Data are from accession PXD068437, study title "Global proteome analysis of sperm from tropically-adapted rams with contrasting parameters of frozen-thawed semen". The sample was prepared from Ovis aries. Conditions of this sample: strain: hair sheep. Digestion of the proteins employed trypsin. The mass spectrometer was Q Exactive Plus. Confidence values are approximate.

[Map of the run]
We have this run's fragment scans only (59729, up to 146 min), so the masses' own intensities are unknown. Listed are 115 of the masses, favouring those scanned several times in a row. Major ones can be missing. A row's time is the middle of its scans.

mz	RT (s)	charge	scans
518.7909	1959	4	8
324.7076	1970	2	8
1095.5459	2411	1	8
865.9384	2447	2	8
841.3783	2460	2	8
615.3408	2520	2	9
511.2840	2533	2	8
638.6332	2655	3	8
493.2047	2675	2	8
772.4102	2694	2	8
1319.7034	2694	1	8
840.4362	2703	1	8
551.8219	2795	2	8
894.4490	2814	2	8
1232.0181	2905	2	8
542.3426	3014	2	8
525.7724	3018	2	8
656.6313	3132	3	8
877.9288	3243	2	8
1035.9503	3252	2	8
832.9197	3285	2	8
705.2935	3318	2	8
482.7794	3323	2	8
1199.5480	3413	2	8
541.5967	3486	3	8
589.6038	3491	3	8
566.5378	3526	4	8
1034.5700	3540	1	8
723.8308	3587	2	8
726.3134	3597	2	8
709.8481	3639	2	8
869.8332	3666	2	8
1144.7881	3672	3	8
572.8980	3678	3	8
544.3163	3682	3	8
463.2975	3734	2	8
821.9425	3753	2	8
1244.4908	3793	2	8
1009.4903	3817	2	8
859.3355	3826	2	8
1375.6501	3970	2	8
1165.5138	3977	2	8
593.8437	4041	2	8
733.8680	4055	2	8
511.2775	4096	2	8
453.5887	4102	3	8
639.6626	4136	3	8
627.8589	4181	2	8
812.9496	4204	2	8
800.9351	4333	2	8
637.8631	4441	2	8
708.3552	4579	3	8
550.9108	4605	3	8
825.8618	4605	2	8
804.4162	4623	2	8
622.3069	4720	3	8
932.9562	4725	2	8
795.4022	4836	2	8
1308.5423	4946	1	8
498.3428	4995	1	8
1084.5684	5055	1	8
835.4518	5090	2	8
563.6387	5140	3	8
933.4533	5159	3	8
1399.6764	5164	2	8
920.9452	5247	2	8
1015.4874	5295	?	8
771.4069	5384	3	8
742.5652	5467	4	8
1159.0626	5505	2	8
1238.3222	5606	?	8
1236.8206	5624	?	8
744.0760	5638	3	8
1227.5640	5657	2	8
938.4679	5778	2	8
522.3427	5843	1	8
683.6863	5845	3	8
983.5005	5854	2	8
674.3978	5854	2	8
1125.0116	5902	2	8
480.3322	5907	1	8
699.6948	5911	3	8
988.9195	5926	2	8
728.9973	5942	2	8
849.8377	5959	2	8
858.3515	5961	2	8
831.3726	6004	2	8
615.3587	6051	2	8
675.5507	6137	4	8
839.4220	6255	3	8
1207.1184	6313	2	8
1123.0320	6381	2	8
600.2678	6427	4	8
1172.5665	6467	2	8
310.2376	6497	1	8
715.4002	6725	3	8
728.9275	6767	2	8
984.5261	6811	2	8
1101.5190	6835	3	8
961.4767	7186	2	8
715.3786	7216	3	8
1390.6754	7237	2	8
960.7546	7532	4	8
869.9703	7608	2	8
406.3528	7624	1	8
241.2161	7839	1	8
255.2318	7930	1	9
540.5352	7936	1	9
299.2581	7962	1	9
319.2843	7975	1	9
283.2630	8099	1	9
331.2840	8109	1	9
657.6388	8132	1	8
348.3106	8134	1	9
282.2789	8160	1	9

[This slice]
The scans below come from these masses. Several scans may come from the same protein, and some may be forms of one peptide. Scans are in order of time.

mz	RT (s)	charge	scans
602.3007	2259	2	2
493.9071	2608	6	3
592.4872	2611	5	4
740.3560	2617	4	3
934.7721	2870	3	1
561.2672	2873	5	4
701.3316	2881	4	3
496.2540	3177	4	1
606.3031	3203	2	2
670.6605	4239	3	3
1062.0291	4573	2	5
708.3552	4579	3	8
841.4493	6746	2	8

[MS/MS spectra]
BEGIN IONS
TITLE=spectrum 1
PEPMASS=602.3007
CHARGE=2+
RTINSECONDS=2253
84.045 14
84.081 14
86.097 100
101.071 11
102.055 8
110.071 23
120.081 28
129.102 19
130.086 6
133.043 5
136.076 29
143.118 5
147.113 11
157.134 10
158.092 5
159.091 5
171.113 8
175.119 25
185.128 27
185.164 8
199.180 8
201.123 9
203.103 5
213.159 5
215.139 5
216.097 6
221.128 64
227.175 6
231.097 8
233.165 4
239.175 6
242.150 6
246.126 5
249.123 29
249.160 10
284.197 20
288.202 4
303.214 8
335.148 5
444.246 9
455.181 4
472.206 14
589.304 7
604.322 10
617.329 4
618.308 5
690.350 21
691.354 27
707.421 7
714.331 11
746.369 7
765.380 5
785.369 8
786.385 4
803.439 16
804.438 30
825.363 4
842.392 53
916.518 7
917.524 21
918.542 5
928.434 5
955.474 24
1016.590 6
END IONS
Labelled peaks: 84.045 -> Imm-E-H2O | 86.097 -> Imm-L/I | 102.055 -> Imm-E | 110.071 -> Imm-H | 120.081 -> Imm-F | 133.043 -> Imm-C(cam) | 143.118 -> int IG-CO | 157.134 -> int AL-CO | 158.092 -> y1-NH3 | 171.113 -> int IG | 175.119 -> y1 | 185.128 -> int AL | 221.128 -> a2 | 242.150 -> int IGA | 249.123 -> b2 | 335.148 -> y2 | 455.181 -> y3-NH3 | 472.206 -> y3 | 714.331 -> y5 | 785.369 -> y6 | 825.363 -> y7-NH3 | 842.392 -> y7 | 955.474 -> y8
Best candidate: TFIGALEHC[+57.0215]R, confident, 99%
Source protein: Sperm acrosome associated 9 (SPACA9, A0AC11BZL4)

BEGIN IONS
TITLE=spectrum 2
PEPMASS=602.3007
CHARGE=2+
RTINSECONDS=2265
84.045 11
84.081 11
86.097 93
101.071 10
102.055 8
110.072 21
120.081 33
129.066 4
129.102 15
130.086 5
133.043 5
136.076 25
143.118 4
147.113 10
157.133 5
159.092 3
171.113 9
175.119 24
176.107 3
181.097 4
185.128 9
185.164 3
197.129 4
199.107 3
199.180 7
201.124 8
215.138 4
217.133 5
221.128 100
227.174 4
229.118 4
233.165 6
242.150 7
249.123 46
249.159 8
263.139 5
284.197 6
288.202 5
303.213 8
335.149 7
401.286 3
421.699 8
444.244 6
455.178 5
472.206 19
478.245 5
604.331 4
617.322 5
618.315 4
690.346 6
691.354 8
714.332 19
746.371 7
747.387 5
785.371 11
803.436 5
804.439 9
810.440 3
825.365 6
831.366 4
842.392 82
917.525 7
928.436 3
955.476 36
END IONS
The same precursor as scan 1 and at about the same time. Recurring here: scan 1's b2, y1, y2, y3, y5, y6, y7 and y8.
Labelled peaks: 84.045 -> Imm-E-H2O | 86.097 -> Imm-L/I | 101.071 -> int GA-CO | 102.055 -> Imm-E | 110.072 -> Imm-H | 120.081 -> Imm-F | 129.066 -> int GA | 133.043 -> Imm-C(cam) | 143.118 -> int IG-CO | 157.133 -> int AL-CO | 171.113 -> int IG | 175.119 -> y1 | 185.128 -> int AL | 221.128 -> a2 | 242.150 -> int IGA | 249.123 -> b2 | 335.149 -> y2 | 421.699 -> y7(2+) | 455.178 -> y3-NH3 | 472.206 -> y3 | 478.245 -> y8(2+) | 714.332 -> y5 | 785.371 -> y6 | 825.365 -> y7-NH3 | 842.392 -> y7 | 955.476 -> y8
Best candidate: TFIGALEHC[+57.0215]R, confident, 99%
Source protein: Sperm acrosome associated 9 (SPACA9, A0AC11BZL4)

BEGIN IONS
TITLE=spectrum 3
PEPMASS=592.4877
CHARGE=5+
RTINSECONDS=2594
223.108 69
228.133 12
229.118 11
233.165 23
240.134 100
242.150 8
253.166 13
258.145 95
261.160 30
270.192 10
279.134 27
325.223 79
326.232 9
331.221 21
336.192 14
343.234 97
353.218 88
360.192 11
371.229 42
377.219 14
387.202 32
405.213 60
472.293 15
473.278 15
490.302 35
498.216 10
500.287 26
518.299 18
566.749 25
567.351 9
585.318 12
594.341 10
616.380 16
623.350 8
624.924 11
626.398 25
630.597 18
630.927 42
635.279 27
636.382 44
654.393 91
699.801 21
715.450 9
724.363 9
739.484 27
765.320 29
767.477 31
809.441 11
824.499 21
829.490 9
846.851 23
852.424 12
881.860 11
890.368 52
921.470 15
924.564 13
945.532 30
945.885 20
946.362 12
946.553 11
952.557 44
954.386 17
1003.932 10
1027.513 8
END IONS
Labelled peaks: 240.134 -> int SIG-H2O | 253.166 -> b2-NH3 | 258.145 -> int SIG | 270.192 -> b2 | 331.221 -> y2 | 498.216 -> y8(2+) | 566.749 -> y9(2+) | 626.398 -> a6 | 635.279 -> y10(2+) | 636.382 -> b6-H2O | 654.393 -> b6 | 699.801 -> y11(2+) | 739.484 -> a7 | 765.320 -> y12(2+) | 767.477 -> b7 | 824.499 -> b8 | 846.851 -> y13(2+) | 881.860 -> y14-NH3(2+) | 890.368 -> y14(2+) | 924.564 -> a9 | 945.885 -> y15-NH3(2+) | 952.557 -> b9 | 1003.932 -> y16(2+)
Best candidate: IRPISSIGQVQSYMEHHC[+57.0215]SNSTDRR, confident, 99%
Source protein: Sperm acrosome associated 9 (SPACA9, A0AC11BZL4)

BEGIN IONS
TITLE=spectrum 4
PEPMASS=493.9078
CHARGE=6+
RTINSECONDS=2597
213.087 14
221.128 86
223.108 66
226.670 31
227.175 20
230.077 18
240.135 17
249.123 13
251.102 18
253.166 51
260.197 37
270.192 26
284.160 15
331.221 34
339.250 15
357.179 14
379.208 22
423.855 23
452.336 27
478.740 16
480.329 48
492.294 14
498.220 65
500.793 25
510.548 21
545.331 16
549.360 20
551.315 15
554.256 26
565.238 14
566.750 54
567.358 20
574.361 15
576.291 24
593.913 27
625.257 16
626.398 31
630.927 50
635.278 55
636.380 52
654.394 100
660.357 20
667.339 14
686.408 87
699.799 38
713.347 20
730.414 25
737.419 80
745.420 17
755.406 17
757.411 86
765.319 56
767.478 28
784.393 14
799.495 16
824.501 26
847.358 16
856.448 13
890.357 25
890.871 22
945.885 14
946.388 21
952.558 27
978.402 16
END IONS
Same neutral mass as scan 3, in a different charge state and at about the same time. Recurring here: scan 3's b8, b9, y2, y8(2+), y9(2+), y10(2+), y11(2+) and y12(2+).
Labelled peaks: 223.108 -> int SY-CO | 251.102 -> int SY | 253.166 -> b2-NH3 | 270.192 -> b2 | 331.221 -> y2 | 339.250 -> a3 | 423.855 -> y10(3+) | 452.336 -> a4 | 480.329 -> b4 | 498.220 -> y8(2+) | 510.548 -> y12(3+) | 566.750 -> y9(2+) | 567.358 -> b5 | 593.913 -> y14(3+) | 626.398 -> a6 | 635.278 -> y10(2+) | 636.380 -> b6-H2O | 654.394 -> b6 | 699.799 -> y11(2+) | 765.319 -> y12(2+) | 767.478 -> b7 | 824.501 -> b8 | 945.885 -> y15-NH3(2+) | 946.388 -> y15-NH3(2+) isotope | 952.558 -> b9 | 978.402 -> y8-NH3
Best candidate: IRPISSIGQVQSYMEHHC[+57.0215]SNSTDRR, confident, 99%
Source protein: Sperm acrosome associated 9 (SPACA9, A0AC11BZL4)

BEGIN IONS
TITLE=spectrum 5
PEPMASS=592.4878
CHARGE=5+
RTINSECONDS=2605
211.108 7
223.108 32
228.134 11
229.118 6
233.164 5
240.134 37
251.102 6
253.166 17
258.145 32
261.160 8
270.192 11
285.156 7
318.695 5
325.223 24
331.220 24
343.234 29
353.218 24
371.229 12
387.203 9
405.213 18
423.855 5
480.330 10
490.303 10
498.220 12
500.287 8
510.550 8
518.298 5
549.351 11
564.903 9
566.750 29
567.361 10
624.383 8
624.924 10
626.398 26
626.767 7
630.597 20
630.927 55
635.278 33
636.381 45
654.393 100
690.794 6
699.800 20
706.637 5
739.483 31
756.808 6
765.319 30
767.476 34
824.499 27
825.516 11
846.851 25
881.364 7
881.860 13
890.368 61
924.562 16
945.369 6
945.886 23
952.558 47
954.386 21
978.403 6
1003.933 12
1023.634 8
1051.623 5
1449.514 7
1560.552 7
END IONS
Same precursor as scan 3 and at about the same time. Recurring here: scan 3's y8(2+), y9(2+), y10(2+), y11(2+), y12(2+), y13(2+), y14(2+) and y16(2+).
Labelled peaks: 223.108 -> int SY-CO | 228.134 -> int QV | 240.134 -> int SIG-H2O | 251.102 -> int SY | 253.166 -> b2-NH3 | 258.145 -> int SIG | 270.192 -> b2 | 285.156 -> int GQV | 318.695 -> b6-H2O(2+) | 331.220 -> y2 | 423.855 -> y10(3+) | 480.330 -> b4 | 498.220 -> y8(2+) | 510.550 -> y12(3+) | 549.351 -> b5-H2O | 564.903 -> y13(3+) | 566.750 -> y9(2+) | 567.361 -> b5 | 626.398 -> a6 | 626.767 -> y10-NH3(2+) | 635.278 -> y10(2+) | 636.381 -> b6-H2O | 654.393 -> b6 | 690.794 -> y11-H2O(2+) | 699.800 -> y11(2+) | 739.483 -> a7 | 756.808 -> y12-NH3(2+) | 765.319 -> y12(2+) | 767.476 -> b7 | 824.499 -> b8 | 846.851 -> y13(2+) | 881.364 -> y14-H2O(2+) | 881.860 -> y14-NH3(2+) | 890.368 -> y14(2+) | 924.562 -> a9 | 945.886 -> y15-NH3(2+) | 952.558 -> b9 | 978.403 -> y8-NH3 | 1003.933 -> y16(2+) | 1023.634 -> a10 | 1051.623 -> b10
Best candidate: IRPISSIGQVQSYMEHHC[+57.0215]SNSTDRR, confident, 99%
Source protein: Sperm acrosome associated 9 (SPACA9, A0AC11BZL4)

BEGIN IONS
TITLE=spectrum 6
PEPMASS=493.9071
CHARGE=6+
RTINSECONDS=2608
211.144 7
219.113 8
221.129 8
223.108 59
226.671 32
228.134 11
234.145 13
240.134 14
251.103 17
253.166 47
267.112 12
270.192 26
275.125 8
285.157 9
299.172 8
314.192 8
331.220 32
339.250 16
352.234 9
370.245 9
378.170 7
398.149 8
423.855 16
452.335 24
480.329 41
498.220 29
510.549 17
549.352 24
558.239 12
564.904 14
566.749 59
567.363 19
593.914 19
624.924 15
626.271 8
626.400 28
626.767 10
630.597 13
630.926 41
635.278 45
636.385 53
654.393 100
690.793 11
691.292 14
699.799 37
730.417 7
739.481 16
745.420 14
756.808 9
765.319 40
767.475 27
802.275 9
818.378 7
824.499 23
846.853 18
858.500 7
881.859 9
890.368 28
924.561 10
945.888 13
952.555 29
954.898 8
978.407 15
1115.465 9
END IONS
The same neutral mass as scan 3, in a different charge state and at about the same time. The peaks in common include scan 3's y2, y8(2+), y9(2+), y10(2+), y11(2+), y12(2+), y13(2+) and y14(2+).
Labelled peaks: 211.144 -> int PI | 223.108 -> int SY-CO | 228.134 -> int QV | 251.103 -> int SY | 253.166 -> b2-NH3 | 270.192 -> b2 | 275.125 -> int HH | 285.157 -> int GQV | 299.172 -> int IGQ | 314.192 -> y2-NH3 | 331.220 -> y2 | 339.250 -> a3 | 378.170 -> y9(3+) | 398.149 -> int MEH | 423.855 -> y10(3+) | 452.335 -> a4 | 480.329 -> b4 | 498.220 -> y8(2+) | 510.549 -> y12(3+) | 549.352 -> b5-H2O | 558.239 -> y9-NH3(2+) | 564.904 -> y13(3+) | 566.749 -> y9(2+) | 567.363 -> b5 | 593.914 -> y14(3+) | 626.271 -> y10-H2O(2+) | 626.400 -> a6 | 626.767 -> y10-NH3(2+) | 635.278 -> y10(2+) | 636.385 -> b6-H2O | 654.393 -> b6 | 690.793 -> y11-H2O(2+) | 691.292 -> y11-NH3(2+) | 699.799 -> y11(2+) | 739.481 -> a7 | 756.808 -> y12-NH3(2+) | 765.319 -> y12(2+) | 767.475 -> b7 | 818.378 -> y7-NH3 | 824.499 -> b8 | 846.853 -> y13(2+) | 881.859 -> y14-NH3(2+) | 890.368 -> y14(2+) | 924.561 -> a9 | 945.888 -> y15-NH3(2+) | 952.555 -> b9 | 978.407 -> y8-NH3 | 1115.465 -> y9-NH3
Best candidate: IRPISSIGQVQSYMEHHC[+57.0215]SNSTDRR, confident, 99%
Source protein: Sperm acrosome associated 9 (SPACA9, A0AC11BZL4)

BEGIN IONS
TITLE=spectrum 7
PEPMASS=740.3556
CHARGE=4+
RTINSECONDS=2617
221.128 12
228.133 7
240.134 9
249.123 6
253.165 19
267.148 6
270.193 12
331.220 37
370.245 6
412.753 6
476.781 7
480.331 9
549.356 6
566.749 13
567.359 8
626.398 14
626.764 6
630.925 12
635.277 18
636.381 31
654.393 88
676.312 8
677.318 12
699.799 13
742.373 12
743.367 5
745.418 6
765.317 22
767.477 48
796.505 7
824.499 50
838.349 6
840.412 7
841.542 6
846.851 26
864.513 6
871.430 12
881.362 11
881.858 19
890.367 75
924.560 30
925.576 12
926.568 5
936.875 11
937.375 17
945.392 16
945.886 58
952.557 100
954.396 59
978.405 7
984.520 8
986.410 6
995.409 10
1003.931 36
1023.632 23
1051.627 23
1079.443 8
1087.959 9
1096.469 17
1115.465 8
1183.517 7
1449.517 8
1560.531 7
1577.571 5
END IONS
The same neutral mass as scan 6, in a different charge state and at about the same time. Shared peaks include scan 6's b9, y2, y9(2+), y10(2+), y11(2+), y12(2+), y13(2+) and y14(2+).
Labelled peaks: 228.133 -> int QV | 253.165 -> b2-NH3 | 270.193 -> b2 | 331.220 -> y2 | 412.753 -> b8(2+) | 476.781 -> b9(2+) | 480.331 -> b4 | 549.356 -> b5-H2O | 566.749 -> y9(2+) | 567.359 -> b5 | 626.398 -> a6 | 626.764 -> y10-NH3(2+) | 635.277 -> y10(2+) | 636.381 -> b6-H2O | 654.393 -> b6 | 699.799 -> y11(2+) | 765.317 -> y12(2+) | 767.477 -> b7 | 796.505 -> a8 | 824.499 -> b8 | 846.851 -> y13(2+) | 881.362 -> y14-H2O(2+) | 881.858 -> y14-NH3(2+) | 890.367 -> y14(2+) | 924.560 -> a9 | 945.392 -> y15-H2O(2+) | 945.886 -> y15-NH3(2+) | 952.557 -> b9 | 954.396 -> y15(2+) | 978.405 -> y8-NH3 | 995.409 -> y16-NH3(2+) | 1003.931 -> y16(2+) | 1023.632 -> a10 | 1051.627 -> b10 | 1087.959 -> y18-NH3(2+) | 1096.469 -> y18(2+) | 1115.465 -> y9-NH3
Best candidate: IRPISSIGQVQSYMEHHC[+57.0215]SNSTDRR, confident, 99%
Source protein: Sperm acrosome associated 9 (SPACA9, A0AC11BZL4)

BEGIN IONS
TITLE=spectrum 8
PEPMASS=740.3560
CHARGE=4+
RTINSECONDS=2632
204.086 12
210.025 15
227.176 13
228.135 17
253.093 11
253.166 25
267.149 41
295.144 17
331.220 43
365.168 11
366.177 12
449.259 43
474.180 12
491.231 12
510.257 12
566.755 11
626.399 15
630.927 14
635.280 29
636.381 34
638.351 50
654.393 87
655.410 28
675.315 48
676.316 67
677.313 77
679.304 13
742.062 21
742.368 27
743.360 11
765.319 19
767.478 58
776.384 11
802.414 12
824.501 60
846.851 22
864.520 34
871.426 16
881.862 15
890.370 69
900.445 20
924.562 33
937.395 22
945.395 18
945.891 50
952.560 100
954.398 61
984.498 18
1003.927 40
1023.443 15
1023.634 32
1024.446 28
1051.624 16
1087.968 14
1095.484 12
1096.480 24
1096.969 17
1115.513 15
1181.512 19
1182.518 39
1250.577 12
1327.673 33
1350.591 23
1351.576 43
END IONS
Same precursor as scan 7 and at about the same time. The peaks in common include scan 7's y9(2+), y10(2+), y12(2+), y13(2+), y14(2+), y15(2+), y16(2+) and y18(2+).
Labelled peaks: 228.135 -> int QV | 253.166 -> b2-NH3 | 331.220 -> y2 | 366.177 -> y6-NH3(2+) | 566.755 -> y9(2+) | 626.399 -> a6 | 635.280 -> y10(2+) | 636.381 -> b6-H2O | 654.393 -> b6 | 765.319 -> y12(2+) | 767.478 -> b7 | 824.501 -> b8 | 846.851 -> y13(2+) | 881.862 -> y14-NH3(2+) | 890.370 -> y14(2+) | 924.562 -> a9 | 945.395 -> y15-H2O(2+) | 945.891 -> y15-NH3(2+) | 952.560 -> b9 | 954.398 -> y15(2+) | 1003.927 -> y16(2+) | 1023.634 -> a10 | 1051.624 -> b10 | 1087.968 -> y18-NH3(2+) | 1096.480 -> y18(2+)
Best candidate: IRPISSIGQVQSYMEHHC[+57.0215]SNSTDRR, probable, 90%
Source protein: Sperm acrosome associated 9 (SPACA9, A0AC11BZL4)

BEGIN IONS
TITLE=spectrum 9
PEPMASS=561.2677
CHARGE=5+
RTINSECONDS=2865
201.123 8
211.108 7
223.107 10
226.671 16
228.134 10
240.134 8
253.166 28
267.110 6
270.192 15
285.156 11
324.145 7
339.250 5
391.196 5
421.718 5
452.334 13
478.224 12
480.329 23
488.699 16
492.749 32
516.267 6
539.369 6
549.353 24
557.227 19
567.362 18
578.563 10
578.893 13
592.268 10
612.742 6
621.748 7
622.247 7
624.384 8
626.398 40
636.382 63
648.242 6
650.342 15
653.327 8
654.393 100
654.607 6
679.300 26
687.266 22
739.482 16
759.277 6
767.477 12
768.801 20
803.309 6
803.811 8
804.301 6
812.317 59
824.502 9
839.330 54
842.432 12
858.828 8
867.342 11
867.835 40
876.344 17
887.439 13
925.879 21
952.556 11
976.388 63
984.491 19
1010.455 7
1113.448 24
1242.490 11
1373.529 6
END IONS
Against scan 7, this peptide measures about 156.09 Da lighter. Recurring here: scan 7's b2, b4, b5, b6, b7, b8 and b9. Moved by the same mass, divided by the ion's charge: that scan's y9(2+) to 488.699 (y8(2+) here), y10(2+) to 557.227 (y9(2+) here), y11(2+) to 621.748 (y10(2+) here), y12(2+) to 687.266 (y11(2+) here), y13(2+) to 768.801 (y12(2+) here).
Labelled peaks: 201.123 -> int IS | 228.134 -> int QV | 253.166 -> b2-NH3 | 267.110 -> int EH | 270.192 -> b2 | 285.156 -> int GQV | 339.250 -> a3 | 391.196 -> y3 | 452.334 -> a4 | 478.224 -> y4 | 480.329 -> b4 | 488.699 -> y8(2+) | 539.369 -> a5 | 549.353 -> b5-H2O | 557.227 -> y9(2+) | 567.362 -> b5 | 592.268 -> y5 | 612.742 -> y10-H2O(2+) | 621.748 -> y10(2+) | 622.247 -> y10(2+) isotope | 626.398 -> a6 | 636.382 -> b6-H2O | 654.393 -> b6 | 679.300 -> y6 | 687.266 -> y11(2+) | 739.482 -> a7 | 767.477 -> b7 | 768.801 -> y12(2+) | 803.309 -> y13-H2O(2+) | 803.811 -> y13-NH3(2+) | 812.317 -> y13(2+) | 824.502 -> b8 | 839.330 -> y7 | 867.342 -> y14-H2O(2+) | 867.835 -> y14-NH3(2+) | 876.344 -> y14(2+) | 925.879 -> y15(2+) | 952.556 -> b9 | 976.388 -> y8 | 1113.448 -> y9 | 1242.490 -> y10 | 1373.529 -> y11
Best candidate: IRPISSIGQVQSYMEHHC[+57.0215]SNSTDR, confident, 99%
Source protein: Sperm acrosome associated 9 (SPACA9, A0AC11BZL4)

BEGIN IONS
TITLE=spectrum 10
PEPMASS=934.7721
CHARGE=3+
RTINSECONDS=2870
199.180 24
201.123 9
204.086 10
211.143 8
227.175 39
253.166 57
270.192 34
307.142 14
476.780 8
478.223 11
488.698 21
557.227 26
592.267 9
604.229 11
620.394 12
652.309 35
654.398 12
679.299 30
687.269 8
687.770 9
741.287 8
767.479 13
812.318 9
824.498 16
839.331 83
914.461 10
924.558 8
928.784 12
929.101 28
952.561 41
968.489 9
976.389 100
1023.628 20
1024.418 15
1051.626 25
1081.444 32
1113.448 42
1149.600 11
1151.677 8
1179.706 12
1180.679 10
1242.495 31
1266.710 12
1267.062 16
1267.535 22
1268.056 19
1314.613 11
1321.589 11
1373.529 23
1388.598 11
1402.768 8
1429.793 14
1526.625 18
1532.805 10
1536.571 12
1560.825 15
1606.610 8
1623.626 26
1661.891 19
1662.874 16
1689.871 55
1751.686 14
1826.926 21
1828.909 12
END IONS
Same neutral mass as scan 9, at another charge and at about the same time. Recurring here: scan 9's y8, y8(2+), y9, y9(2+), y10, y11, y11(2+) and y13(2+).
Labelled peaks: 201.123 -> int IS | 211.143 -> int PI | 253.166 -> b2-NH3 | 270.192 -> b2 | 476.780 -> b9(2+) | 478.223 -> y4 | 488.698 -> y8(2+) | 557.227 -> y9(2+) | 592.267 -> y5 | 654.398 -> b6 | 679.299 -> y6 | 687.269 -> y11(2+) | 687.770 -> y11(2+) isotope | 767.479 -> b7 | 812.318 -> y13(2+) | 824.498 -> b8 | 839.331 -> y7 | 924.558 -> a9 | 929.101 -> parent-NH3(3+) | 952.561 -> b9 | 976.389 -> y8 | 1023.628 -> a10 | 1051.626 -> b10 | 1113.448 -> y9 | 1242.495 -> y10 | 1266.710 -> b12 | 1267.062 -> y22(2+) | 1314.613 -> b23(2+) | 1373.529 -> y11 | 1429.793 -> b13 | 1560.825 -> b14 | 1606.610 -> y13-NH3 | 1623.626 -> y13 | 1689.871 -> b15 | 1751.686 -> y14 | 1826.926 -> b16
Best candidate: IRPISSIGQVQSYMEHHC[+57.0215]SNSTDR, confident, 99%
Source protein: Sperm acrosome associated 9 (SPACA9, A0AC11BZL4)

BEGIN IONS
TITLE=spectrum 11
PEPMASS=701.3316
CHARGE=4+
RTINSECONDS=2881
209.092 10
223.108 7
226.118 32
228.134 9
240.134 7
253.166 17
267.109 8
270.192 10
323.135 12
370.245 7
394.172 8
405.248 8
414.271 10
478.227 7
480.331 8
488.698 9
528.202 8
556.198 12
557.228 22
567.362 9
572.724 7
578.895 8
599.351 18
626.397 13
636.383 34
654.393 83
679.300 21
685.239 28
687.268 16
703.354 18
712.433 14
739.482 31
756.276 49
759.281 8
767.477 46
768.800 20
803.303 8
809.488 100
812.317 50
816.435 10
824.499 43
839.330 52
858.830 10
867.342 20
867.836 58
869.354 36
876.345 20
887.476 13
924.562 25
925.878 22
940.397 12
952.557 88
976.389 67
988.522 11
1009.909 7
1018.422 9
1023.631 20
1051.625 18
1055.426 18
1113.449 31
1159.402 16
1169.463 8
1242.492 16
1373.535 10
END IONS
Same neutral mass as scan 10, at another charge and at about the same time. The peaks in common include scan 10's y8, y8(2+), y9, y9(2+), y10, y11, y11(2+) and y13(2+).
Labelled peaks: 228.134 -> int QV | 253.166 -> b2-NH3 | 267.109 -> int EH | 270.192 -> b2 | 478.227 -> y4 | 480.331 -> b4 | 488.698 -> y8(2+) | 557.228 -> y9(2+) | 567.362 -> b5 | 626.397 -> a6 | 636.383 -> b6-H2O | 654.393 -> b6 | 679.300 -> y6 | 687.268 -> y11(2+) | 739.482 -> a7 | 767.477 -> b7 | 768.800 -> y12(2+) | 812.317 -> y13(2+) | 824.499 -> b8 | 839.330 -> y7 | 867.342 -> y14-H2O(2+) | 867.836 -> y14-NH3(2+) | 876.345 -> y14(2+) | 924.562 -> a9 | 925.878 -> y15(2+) | 952.557 -> b9 | 976.389 -> y8 | 1009.909 -> y17-NH3(2+) | 1018.422 -> y17(2+) | 1023.631 -> a10 | 1051.625 -> b10 | 1113.449 -> y9 | 1242.492 -> y10 | 1373.535 -> y11
Best candidate: IRPISSIGQVQSYMEHHC[+57.0215]SNSTDR, confident, 99%
Source protein: Sperm acrosome associated 9 (SPACA9, A0AC11BZL4)

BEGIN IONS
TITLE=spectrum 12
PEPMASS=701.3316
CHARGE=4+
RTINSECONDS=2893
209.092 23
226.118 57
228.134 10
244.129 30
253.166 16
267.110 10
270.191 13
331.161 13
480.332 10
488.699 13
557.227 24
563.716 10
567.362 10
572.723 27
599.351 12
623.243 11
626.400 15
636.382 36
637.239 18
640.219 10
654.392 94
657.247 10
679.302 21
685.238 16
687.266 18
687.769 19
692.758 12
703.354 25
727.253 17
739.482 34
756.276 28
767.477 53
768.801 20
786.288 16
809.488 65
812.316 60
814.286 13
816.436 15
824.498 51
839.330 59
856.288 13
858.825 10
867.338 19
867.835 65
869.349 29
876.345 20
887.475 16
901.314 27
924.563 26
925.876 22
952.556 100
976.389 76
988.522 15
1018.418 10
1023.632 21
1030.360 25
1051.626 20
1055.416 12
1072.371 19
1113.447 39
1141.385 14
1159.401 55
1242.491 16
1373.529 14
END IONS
Same precursor as scan 11 and at about the same time. Recurring here: scan 11's y10, y11, y11(2+), y12(2+), y13(2+), y14(2+), y15(2+) and y17(2+).
Labelled peaks: 228.134 -> int QV | 253.166 -> b2-NH3 | 267.110 -> int EH | 270.191 -> b2 | 480.332 -> b4 | 488.699 -> y8(2+) | 557.227 -> y9(2+) | 567.362 -> b5 | 626.400 -> a6 | 636.382 -> b6-H2O | 654.392 -> b6 | 679.302 -> y6 | 687.266 -> y11(2+) | 687.769 -> y11(2+) isotope | 739.482 -> a7 | 767.477 -> b7 | 768.801 -> y12(2+) | 812.316 -> y13(2+) | 824.498 -> b8 | 839.330 -> y7 | 867.338 -> y14-H2O(2+) | 867.835 -> y14-NH3(2+) | 876.345 -> y14(2+) | 924.563 -> a9 | 925.876 -> y15(2+) | 952.556 -> b9 | 976.389 -> y8 | 1018.418 -> y17(2+) | 1023.632 -> a10 | 1051.626 -> b10 | 1113.447 -> y9 | 1242.491 -> y10 | 1373.529 -> y11
Best candidate: IRPISSIGQVQSYMEHHC[+57.0215]SNSTDR, confident, 99%
Source protein: Sperm acrosome associated 9 (SPACA9, A0AC11BZL4)

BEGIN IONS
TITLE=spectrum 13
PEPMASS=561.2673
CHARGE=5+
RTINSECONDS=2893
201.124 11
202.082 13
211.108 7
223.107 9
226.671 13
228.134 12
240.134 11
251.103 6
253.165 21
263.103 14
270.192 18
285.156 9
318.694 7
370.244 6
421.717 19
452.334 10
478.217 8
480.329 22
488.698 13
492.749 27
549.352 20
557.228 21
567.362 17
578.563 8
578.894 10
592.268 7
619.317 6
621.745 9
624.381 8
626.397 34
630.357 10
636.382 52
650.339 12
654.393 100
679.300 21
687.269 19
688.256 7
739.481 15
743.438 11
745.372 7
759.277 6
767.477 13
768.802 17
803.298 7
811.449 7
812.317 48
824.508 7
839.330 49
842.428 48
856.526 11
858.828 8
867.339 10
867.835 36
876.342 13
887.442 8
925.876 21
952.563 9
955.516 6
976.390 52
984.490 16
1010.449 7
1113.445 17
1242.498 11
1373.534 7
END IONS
The same precursor as scan 9 and at about the same time. Recurring here: scan 9's y10, y10(2+), y11, y11(2+), y12(2+), y13(2+), y14(2+) and y15(2+).
Labelled peaks: 201.124 -> int IS | 202.082 -> int SN | 223.107 -> int SY-CO | 228.134 -> int QV | 251.103 -> int SY | 253.165 -> b2-NH3 | 270.192 -> b2 | 285.156 -> int GQV | 318.694 -> b6-H2O(2+) | 452.334 -> a4 | 480.329 -> b4 | 488.698 -> y8(2+) | 549.352 -> b5-H2O | 557.228 -> y9(2+) | 567.362 -> b5 | 592.268 -> y5 | 621.745 -> y10(2+) | 626.397 -> a6 | 636.382 -> b6-H2O | 654.393 -> b6 | 679.300 -> y6 | 687.269 -> y11(2+) | 739.481 -> a7 | 767.477 -> b7 | 768.802 -> y12(2+) | 812.317 -> y13(2+) | 839.330 -> y7 | 867.339 -> y14-H2O(2+) | 867.835 -> y14-NH3(2+) | 876.342 -> y14(2+) | 925.876 -> y15(2+) | 952.563 -> b9 | 976.390 -> y8 | 1113.445 -> y9 | 1242.498 -> y10 | 1373.534 -> y11
Best candidate: IRPISSIGQVQSYMEHHC[+57.0215]SNSTDR, confident, 99%
Source protein: Sperm acrosome associated 9 (SPACA9, A0AC11BZL4)

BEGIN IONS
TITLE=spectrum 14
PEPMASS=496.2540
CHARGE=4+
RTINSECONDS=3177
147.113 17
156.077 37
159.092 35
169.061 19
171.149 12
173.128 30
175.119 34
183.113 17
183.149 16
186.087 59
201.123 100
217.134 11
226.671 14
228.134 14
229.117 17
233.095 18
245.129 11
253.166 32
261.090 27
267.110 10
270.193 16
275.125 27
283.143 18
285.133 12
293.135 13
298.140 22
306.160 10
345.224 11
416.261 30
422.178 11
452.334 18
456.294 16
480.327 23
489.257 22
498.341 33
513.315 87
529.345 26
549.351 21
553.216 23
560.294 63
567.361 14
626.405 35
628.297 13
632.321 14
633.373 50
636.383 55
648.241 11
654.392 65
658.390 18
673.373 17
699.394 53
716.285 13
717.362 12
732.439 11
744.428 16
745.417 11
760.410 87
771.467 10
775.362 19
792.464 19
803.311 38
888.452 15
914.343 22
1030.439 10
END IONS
Against scan 10, the neutral mass is about 820.31 Da lighter. The peaks in common include scan 10's b2 and b6. Moved by the same mass: scan 10's y8 to 156.077 (y1 here), y9 to 293.135 (y2 here), y10 to 422.178 (y3 here), y11 to 553.216 (y4 here), y13 to 803.311 (y6 here).
Labelled peaks: 156.077 -> y1 | 175.119 -> b3-H2O(2+) | 253.166 -> b2-NH3 | 270.193 -> b2 | 275.125 -> y2-H2O | 293.135 -> y2 | 422.178 -> y3 | 452.334 -> a4 | 480.327 -> b4 | 549.351 -> b5-H2O | 553.216 -> y4 | 567.361 -> b5 | 636.383 -> b6-H2O | 654.392 -> b6 | 716.285 -> y5 | 803.311 -> y6 | 914.343 -> y7-NH3 | 1030.439 -> y8
Best candidate: IRPISSIGQVQSYMEHH, confident, 99%
Source protein: Sperm acrosome associated 9 (SPACA9, A0AC11BZL4)

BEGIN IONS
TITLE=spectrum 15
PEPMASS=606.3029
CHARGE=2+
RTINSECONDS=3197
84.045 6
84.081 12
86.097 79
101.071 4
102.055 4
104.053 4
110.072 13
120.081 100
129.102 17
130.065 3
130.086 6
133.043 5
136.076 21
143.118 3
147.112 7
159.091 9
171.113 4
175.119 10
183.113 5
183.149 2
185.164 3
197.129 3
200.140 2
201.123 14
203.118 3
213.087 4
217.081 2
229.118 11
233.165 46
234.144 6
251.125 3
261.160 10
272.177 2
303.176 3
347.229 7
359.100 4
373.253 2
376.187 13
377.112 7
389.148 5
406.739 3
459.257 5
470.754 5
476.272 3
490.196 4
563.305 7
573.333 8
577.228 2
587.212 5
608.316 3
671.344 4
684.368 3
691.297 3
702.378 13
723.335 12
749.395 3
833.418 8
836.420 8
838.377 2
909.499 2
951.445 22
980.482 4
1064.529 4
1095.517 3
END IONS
Labelled peaks: 84.045 -> Imm-E-H2O | 84.081 -> Imm-K-NH3 | 86.097 -> Imm-L/I | 102.055 -> Imm-E | 120.081 -> Imm-F | 129.102 -> y1-H2O | 130.086 -> y1-NH3 | 133.043 -> Imm-C(cam) | 147.112 -> y1 | 183.113 -> int LS-H2O | 201.123 -> int LS | 217.081 -> int SE | 229.118 -> int LD | 233.165 -> a2 | 234.144 -> y2 | 261.160 -> b2 | 347.229 -> y3 | 359.100 -> int C[+57.0215]SE-H2O | 376.187 -> b3 | 377.112 -> int C[+57.0215]SE | 389.148 -> int DIC[+57.0215] | 476.272 -> y4 | 490.196 -> int IC[+57.0215]SE | 563.305 -> y5 | 723.335 -> y6 | 836.420 -> y7 | 951.445 -> y8 | 1064.529 -> y9
Best candidate: FLDIC[+57.0215]SELSK, confident, 99%
Source protein: Sperm acrosome associated 9 (SPACA9, A0AC11BZL4)

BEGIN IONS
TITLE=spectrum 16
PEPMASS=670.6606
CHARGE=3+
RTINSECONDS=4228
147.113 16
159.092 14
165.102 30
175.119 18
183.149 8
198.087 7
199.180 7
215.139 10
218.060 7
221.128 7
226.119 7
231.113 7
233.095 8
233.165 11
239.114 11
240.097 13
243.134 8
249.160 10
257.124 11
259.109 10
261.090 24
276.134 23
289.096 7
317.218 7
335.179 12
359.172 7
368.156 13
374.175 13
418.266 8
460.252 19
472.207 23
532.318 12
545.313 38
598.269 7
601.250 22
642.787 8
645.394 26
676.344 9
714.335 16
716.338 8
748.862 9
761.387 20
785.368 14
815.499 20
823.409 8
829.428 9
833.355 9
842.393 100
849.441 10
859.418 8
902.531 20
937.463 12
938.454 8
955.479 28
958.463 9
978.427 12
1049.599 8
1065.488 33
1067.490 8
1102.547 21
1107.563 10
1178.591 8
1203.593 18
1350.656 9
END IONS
Against scan 1, the neutral mass is about 806.37 Da heavier. The peaks in common include that scan's y1, y3, y5, y6, y7 and y8.
Labelled peaks: 175.119 -> y1 | 259.109 -> b2-NH3 | 276.134 -> b2 | 472.207 -> y3 | 601.250 -> y4 | 714.335 -> y5 | 785.368 -> y6 | 842.393 -> y7 | 937.463 -> y8-H2O | 938.454 -> y8-NH3 | 955.479 -> y8 | 1102.547 -> y9 | 1203.593 -> y10 | 1350.656 -> y11
Best candidate: FQQQQFTFIGALEHC[+57.0215]R, confident, 99%
Source protein: Sperm acrosome associated 9 (SPACA9, A0AC11BZL4)

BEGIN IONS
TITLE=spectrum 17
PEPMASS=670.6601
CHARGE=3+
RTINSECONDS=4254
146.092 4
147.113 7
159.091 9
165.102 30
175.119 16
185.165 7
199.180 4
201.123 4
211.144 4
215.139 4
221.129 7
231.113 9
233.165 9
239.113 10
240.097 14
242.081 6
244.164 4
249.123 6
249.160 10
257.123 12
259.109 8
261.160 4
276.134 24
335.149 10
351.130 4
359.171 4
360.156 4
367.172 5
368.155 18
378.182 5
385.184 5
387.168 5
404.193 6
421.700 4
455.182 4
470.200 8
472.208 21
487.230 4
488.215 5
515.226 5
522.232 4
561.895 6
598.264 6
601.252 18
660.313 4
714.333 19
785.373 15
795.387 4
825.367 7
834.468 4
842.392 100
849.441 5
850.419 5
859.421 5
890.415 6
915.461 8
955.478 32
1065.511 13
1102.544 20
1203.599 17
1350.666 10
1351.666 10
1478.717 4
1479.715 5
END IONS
The same precursor as scan 16 and at about the same time. The peaks in common include that scan's y4, y5, y6, y7, y8, y9, y10 and y11.
Labelled peaks: 175.119 -> y1 | 221.129 -> int FT-CO | 231.113 -> int FT-H2O | 233.165 -> int FI-CO | 249.123 -> int FT | 257.123 -> int QQ | 259.109 -> b2-NH3 | 261.160 -> int FI | 276.134 -> b2 | 335.149 -> y2 | 385.184 -> int QQQ | 387.168 -> b3-NH3 | 404.193 -> b3 | 421.700 -> y7(2+) | 455.182 -> y3-NH3 | 472.208 -> y3 | 515.226 -> b4-NH3 | 601.252 -> y4 | 660.313 -> b5 | 714.333 -> y5 | 785.373 -> y6 | 795.387 -> y13-NH3(2+) | 825.367 -> y7-NH3 | 842.392 -> y7 | 890.415 -> b7-H2O | 955.478 -> y8 | 1102.544 -> y9 | 1203.599 -> y10 | 1350.666 -> y11 | 1351.666 -> y11 isotope | 1478.717 -> y12 | 1479.715 -> y12 isotope
Best candidate: FQQQQFTFIGALEHC[+57.0215]R, confident, 99%
Source protein: Sperm acrosome associated 9 (SPACA9, A0AC11BZL4)

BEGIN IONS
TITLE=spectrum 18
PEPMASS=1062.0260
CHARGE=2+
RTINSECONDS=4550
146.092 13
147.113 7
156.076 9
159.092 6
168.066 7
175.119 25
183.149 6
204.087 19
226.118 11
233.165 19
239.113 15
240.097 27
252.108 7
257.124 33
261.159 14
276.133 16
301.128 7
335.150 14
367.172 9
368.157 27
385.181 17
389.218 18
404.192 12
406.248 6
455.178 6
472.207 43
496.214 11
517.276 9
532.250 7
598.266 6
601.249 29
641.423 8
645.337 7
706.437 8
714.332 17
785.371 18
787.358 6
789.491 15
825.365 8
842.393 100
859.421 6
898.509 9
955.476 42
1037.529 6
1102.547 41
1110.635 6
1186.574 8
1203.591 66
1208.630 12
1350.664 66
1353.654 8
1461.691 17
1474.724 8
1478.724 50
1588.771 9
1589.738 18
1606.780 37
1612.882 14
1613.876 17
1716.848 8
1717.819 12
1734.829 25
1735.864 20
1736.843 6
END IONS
Against scan 16, the neutral mass is about 113.08 Da heavier. Recurring here: that scan's y4, y5, y6, y7, y8, y9, y10 and y11. Shifted by that mass: scan 16's b2 to 389.218 (b3 here).
Labelled peaks: 175.119 -> y1 | 233.165 -> a2 | 257.124 -> int QQ | 261.159 -> b2 | 276.133 -> int FQ | 335.150 -> y2 | 385.181 -> int QQQ | 389.218 -> b3 | 404.192 -> int FQQ | 455.178 -> y3-NH3 | 472.207 -> y3 | 517.276 -> b4 | 532.250 -> int FQQQ | 601.249 -> y4 | 645.337 -> b5 | 714.332 -> y5 | 785.371 -> y6 | 825.365 -> y7-NH3 | 842.393 -> y7 | 955.476 -> y8 | 1102.547 -> y9 | 1186.574 -> y10-NH3 | 1203.591 -> y10 | 1350.664 -> y11 | 1461.691 -> y12-NH3 | 1478.724 -> y12 | 1588.771 -> y13-H2O | 1589.738 -> y13-NH3 | 1606.780 -> y13 | 1716.848 -> y14-H2O | 1717.819 -> y14-NH3 | 1734.829 -> y14
Best candidate: IFQQQQFTFIGALEHC[+57.0215]R, confident, 99%
Source protein: Sperm acrosome associated 9 (SPACA9, A0AC11BZL4)

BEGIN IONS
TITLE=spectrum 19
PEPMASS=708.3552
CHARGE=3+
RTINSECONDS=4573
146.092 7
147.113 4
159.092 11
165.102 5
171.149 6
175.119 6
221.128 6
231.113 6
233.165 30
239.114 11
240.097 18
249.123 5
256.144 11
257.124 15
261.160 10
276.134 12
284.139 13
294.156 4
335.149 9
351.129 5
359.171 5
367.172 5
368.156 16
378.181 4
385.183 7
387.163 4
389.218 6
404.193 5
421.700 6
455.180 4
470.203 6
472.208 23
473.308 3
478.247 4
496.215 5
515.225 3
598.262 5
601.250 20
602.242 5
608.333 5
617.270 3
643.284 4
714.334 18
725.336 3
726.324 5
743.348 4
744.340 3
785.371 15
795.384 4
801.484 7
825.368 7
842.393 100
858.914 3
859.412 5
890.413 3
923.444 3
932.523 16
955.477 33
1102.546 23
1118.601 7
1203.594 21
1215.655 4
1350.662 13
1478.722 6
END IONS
The same neutral mass as scan 18, in a different charge state and at about the same time. Shared peaks include scan 18's y5, y6, y7, y8, y9, y10, y11 and y12.
Labelled peaks: 175.119 -> y1 | 221.128 -> int FT-CO | 231.113 -> int FT-H2O | 233.165 -> a2 | 249.123 -> int FT | 257.124 -> int QQ | 261.160 -> b2 | 276.134 -> int FQ | 335.149 -> y2 | 385.183 -> int QQQ | 389.218 -> b3 | 404.193 -> int FQQ | 421.700 -> y7(2+) | 455.180 -> y3-NH3 | 472.208 -> y3 | 478.247 -> y8(2+) | 601.250 -> y4 | 714.334 -> y5 | 785.371 -> y6 | 795.384 -> y13-NH3(2+) | 825.368 -> y7-NH3 | 842.393 -> y7 | 858.914 -> y14-H2O(2+) | 859.412 -> y14-NH3(2+) | 923.444 -> y15-NH3(2+) | 955.477 -> y8 | 1102.546 -> y9 | 1203.594 -> y10 | 1350.662 -> y11 | 1478.722 -> y12
Best candidate: IFQQQQFTFIGALEHC[+57.0215]R, confident, 99%
Source protein: Sperm acrosome associated 9 (SPACA9, A0AC11BZL4)

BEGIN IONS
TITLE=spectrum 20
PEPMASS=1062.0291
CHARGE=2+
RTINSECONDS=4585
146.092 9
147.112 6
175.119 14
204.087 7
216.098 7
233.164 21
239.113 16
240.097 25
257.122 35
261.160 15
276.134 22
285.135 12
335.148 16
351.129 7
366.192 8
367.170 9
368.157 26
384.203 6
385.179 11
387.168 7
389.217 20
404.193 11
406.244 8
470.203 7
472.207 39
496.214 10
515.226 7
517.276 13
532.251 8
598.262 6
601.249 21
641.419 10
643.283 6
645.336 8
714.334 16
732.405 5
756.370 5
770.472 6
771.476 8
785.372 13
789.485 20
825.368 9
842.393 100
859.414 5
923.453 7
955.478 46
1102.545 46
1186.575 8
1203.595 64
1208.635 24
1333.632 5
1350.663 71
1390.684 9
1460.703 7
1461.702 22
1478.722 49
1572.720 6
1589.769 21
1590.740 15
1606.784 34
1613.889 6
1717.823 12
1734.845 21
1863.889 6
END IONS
Same neutral mass as scan 19, in a different charge state and at about the same time. Recurring here: that scan's y5, y6, y7, y8, y9, y10, y11 and y12.
Labelled peaks: 175.119 -> y1 | 233.164 -> a2 | 257.122 -> int QQ | 261.160 -> b2 | 276.134 -> int FQ | 335.148 -> y2 | 389.217 -> b3 | 404.193 -> int FQQ | 472.207 -> y3 | 517.276 -> b4 | 532.251 -> int FQQQ | 601.249 -> y4 | 645.336 -> b5 | 714.334 -> y5 | 756.370 -> b6-NH3 | 785.372 -> y6 | 825.368 -> y7-NH3 | 842.393 -> y7 | 859.414 -> y14-NH3(2+) | 955.478 -> y8 | 1102.545 -> y9 | 1186.575 -> y10-NH3 | 1203.595 -> y10 | 1333.632 -> y11-NH3 | 1350.663 -> y11 | 1460.703 -> y12-H2O | 1461.702 -> y12-NH3 | 1478.722 -> y12 | 1606.784 -> y13 | 1717.823 -> y14-NH3 | 1734.845 -> y14
Best candidate: IFQQQQFTFIGALEHC[+57.0215]R, confident, 99%
Source protein: Sperm acrosome associated 9 (SPACA9, A0AC11BZL4)

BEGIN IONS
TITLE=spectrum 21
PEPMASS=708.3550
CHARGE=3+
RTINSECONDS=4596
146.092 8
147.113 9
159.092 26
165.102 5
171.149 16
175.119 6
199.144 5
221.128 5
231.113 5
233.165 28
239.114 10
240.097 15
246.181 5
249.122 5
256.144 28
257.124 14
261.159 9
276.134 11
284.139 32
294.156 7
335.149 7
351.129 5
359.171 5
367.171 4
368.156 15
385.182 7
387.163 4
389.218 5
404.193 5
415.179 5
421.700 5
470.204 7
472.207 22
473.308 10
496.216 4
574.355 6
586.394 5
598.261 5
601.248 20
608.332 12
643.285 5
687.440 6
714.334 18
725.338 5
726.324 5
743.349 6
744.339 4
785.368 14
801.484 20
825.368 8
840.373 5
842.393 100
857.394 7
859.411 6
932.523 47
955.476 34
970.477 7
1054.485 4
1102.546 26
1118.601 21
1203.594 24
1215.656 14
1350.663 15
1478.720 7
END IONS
Same neutral mass as scan 20, at another charge and at about the same time. The peaks in common include that scan's y5, y6, y7, y8, y9, y10, y11 and y12.
Labelled peaks: 175.119 -> y1 | 221.128 -> int FT-CO | 231.113 -> int FT-H2O | 233.165 -> a2 | 249.122 -> int FT | 257.124 -> int QQ | 261.159 -> b2 | 276.134 -> int FQ | 335.149 -> y2 | 385.182 -> int QQQ | 389.218 -> b3 | 404.193 -> int FQQ | 421.700 -> y7(2+) | 472.207 -> y3 | 601.248 -> y4 | 714.334 -> y5 | 785.368 -> y6 | 825.368 -> y7-NH3 | 842.393 -> y7 | 859.411 -> y14-NH3(2+) | 955.476 -> y8 | 1102.546 -> y9 | 1203.594 -> y10 | 1350.663 -> y11 | 1478.720 -> y12
Best candidate: IFQQQQFTFIGALEHC[+57.0215]R, confident, 99%
Source protein: Sperm acrosome associated 9 (SPACA9, A0AC11BZL4)

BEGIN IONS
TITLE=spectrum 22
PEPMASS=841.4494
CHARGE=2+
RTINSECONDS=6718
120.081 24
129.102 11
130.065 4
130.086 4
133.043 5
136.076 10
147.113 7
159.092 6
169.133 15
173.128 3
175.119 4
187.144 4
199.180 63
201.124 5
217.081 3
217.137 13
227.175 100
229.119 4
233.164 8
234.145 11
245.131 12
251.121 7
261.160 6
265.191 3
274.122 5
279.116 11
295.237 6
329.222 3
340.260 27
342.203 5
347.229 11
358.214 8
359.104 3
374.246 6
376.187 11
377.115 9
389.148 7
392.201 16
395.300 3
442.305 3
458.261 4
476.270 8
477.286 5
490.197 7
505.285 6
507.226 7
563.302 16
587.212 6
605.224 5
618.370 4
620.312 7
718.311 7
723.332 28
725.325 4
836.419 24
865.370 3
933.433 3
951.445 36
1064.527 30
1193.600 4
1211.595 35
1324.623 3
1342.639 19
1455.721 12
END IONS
Compared with scan 15, the neutral mass is about 470.29 Da heavier. Shared peaks include scan 15's y2, y3, y4, y5, y6, y7, y8 and y9.
Labelled peaks: 120.081 -> Imm-F | 129.102 -> y1-H2O | 130.086 -> y1-NH3 | 133.043 -> Imm-C(cam) | 147.113 -> y1 | 173.128 -> int LS-CO | 199.180 -> a2 | 201.124 -> int LS | 217.081 -> int SE | 217.137 -> int LM-CO | 227.175 -> b2 | 229.119 -> int LD | 233.164 -> int FL-CO | 234.145 -> y2 | 245.131 -> int LM | 251.121 -> int MF-CO | 261.160 -> int FL | 274.122 -> int IC[+57.0215] | 279.116 -> int MF | 329.222 -> y3-H2O | 340.260 -> b3 | 342.203 -> int LDI | 347.229 -> y3 | 358.214 -> int LLM | 359.104 -> int C[+57.0215]SE-H2O | 376.187 -> int FLD | 377.115 -> int C[+57.0215]SE | 389.148 -> int DIC[+57.0215] | 392.201 -> int LMF | 458.261 -> y4-H2O | 476.270 -> y4 | 490.197 -> int IC[+57.0215]SE | 505.285 -> int LLMF | 507.226 -> int MFLD | 563.302 -> y5 | 618.370 -> b5 | 723.332 -> y6 | 836.419 -> y7 | 933.433 -> y8-H2O | 951.445 -> y8 | 1064.527 -> y9 | 1211.595 -> y10 | 1324.623 -> y11-H2O | 1342.639 -> y11 | 1455.721 -> y12
Best candidate: ILLMFLDIC[+57.0215]SELSK, confident, 99%
Source protein: Sperm acrosome associated 9 (SPACA9, A0AC11BZL4)

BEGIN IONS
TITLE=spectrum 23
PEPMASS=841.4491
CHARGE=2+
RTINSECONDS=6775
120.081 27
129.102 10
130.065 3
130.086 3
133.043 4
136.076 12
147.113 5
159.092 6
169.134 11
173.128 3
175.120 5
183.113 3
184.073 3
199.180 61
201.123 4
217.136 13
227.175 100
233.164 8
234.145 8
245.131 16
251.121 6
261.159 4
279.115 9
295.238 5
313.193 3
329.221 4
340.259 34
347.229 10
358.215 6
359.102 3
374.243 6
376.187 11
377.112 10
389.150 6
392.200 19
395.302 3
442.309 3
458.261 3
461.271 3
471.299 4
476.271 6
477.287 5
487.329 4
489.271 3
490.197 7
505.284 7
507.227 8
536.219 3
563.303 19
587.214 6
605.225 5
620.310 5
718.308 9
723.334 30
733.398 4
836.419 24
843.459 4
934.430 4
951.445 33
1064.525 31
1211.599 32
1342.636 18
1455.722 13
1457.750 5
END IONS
Same precursor as scan 22. The peaks in common include scan 22's y5, y6, y7, y8, y9, y10, y11 and y12.
Labelled peaks: 120.081 -> Imm-F | 129.102 -> y1-H2O | 130.086 -> y1-NH3 | 133.043 -> Imm-C(cam) | 147.113 -> y1 | 173.128 -> int LS-CO | 183.113 -> int LS-H2O | 199.180 -> a2 | 201.123 -> int LS | 217.136 -> int LM-CO | 227.175 -> b2 | 233.164 -> int FL-CO | 234.145 -> y2 | 245.131 -> int LM | 251.121 -> int MF-CO | 261.159 -> int FL | 279.115 -> int MF | 329.221 -> y3-H2O | 340.259 -> b3 | 347.229 -> y3 | 358.215 -> int LLM | 359.102 -> int C[+57.0215]SE-H2O | 376.187 -> int FLD | 377.112 -> int C[+57.0215]SE | 389.150 -> int DIC[+57.0215] | 392.200 -> int LMF | 458.261 -> y4-H2O | 471.299 -> b4 | 476.271 -> y4 | 489.271 -> int FLDI | 490.197 -> int IC[+57.0215]SE | 505.284 -> int LLMF | 507.227 -> int MFLD | 563.303 -> y5 | 723.334 -> y6 | 836.419 -> y7 | 951.445 -> y8 | 1064.525 -> y9 | 1211.599 -> y10 | 1342.636 -> y11 | 1455.722 -> y12
Best candidate: ILLMFLDIC[+57.0215]SELSK, confident, 99%
Source protein: Sperm acrosome associated 9 (SPACA9, A0AC11BZL4)

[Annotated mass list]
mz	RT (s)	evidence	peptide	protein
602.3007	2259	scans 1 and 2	TFIGALEHC[+57.0215]R	SPACA9
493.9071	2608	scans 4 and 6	IRPISSIGQVQSYMEHHC[+57.0215]SNSTDRR	SPACA9
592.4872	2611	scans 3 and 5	IRPISSIGQVQSYMEHHC[+57.0215]SNSTDRR	SPACA9
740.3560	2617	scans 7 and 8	IRPISSIGQVQSYMEHHC[+57.0215]SNSTDRR	SPACA9
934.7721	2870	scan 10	IRPISSIGQVQSYMEHHC[+57.0215]SNSTDR	SPACA9
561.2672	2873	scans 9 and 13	IRPISSIGQVQSYMEHHC[+57.0215]SNSTDR	SPACA9
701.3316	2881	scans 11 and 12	IRPISSIGQVQSYMEHHC[+57.0215]SNSTDR	SPACA9
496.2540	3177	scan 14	IRPISSIGQVQSYMEHH	SPACA9
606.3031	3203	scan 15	FLDIC[+57.0215]SELSK	SPACA9
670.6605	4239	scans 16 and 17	FQQQQFTFIGALEHC[+57.0215]R	SPACA9
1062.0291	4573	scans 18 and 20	IFQQQQFTFIGALEHC[+57.0215]R	SPACA9
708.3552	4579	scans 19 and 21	IFQQQQFTFIGALEHC[+57.0215]R	SPACA9
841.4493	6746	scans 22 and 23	ILLMFLDIC[+57.0215]SELSK	SPACA9

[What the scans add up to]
- Scans 1, 2, 3, 4, 5, 6, 7, 8, 9, 10, 11, 12, 13, 14, 15, 16, 17, 18, 19, 20, 21, 22 and 23: 8 peptides of Sperm acrosome associated 9 (SPACA9, A0AC11BZL4). These scans cover residues 18-34 and 41-79 of its 224 residues.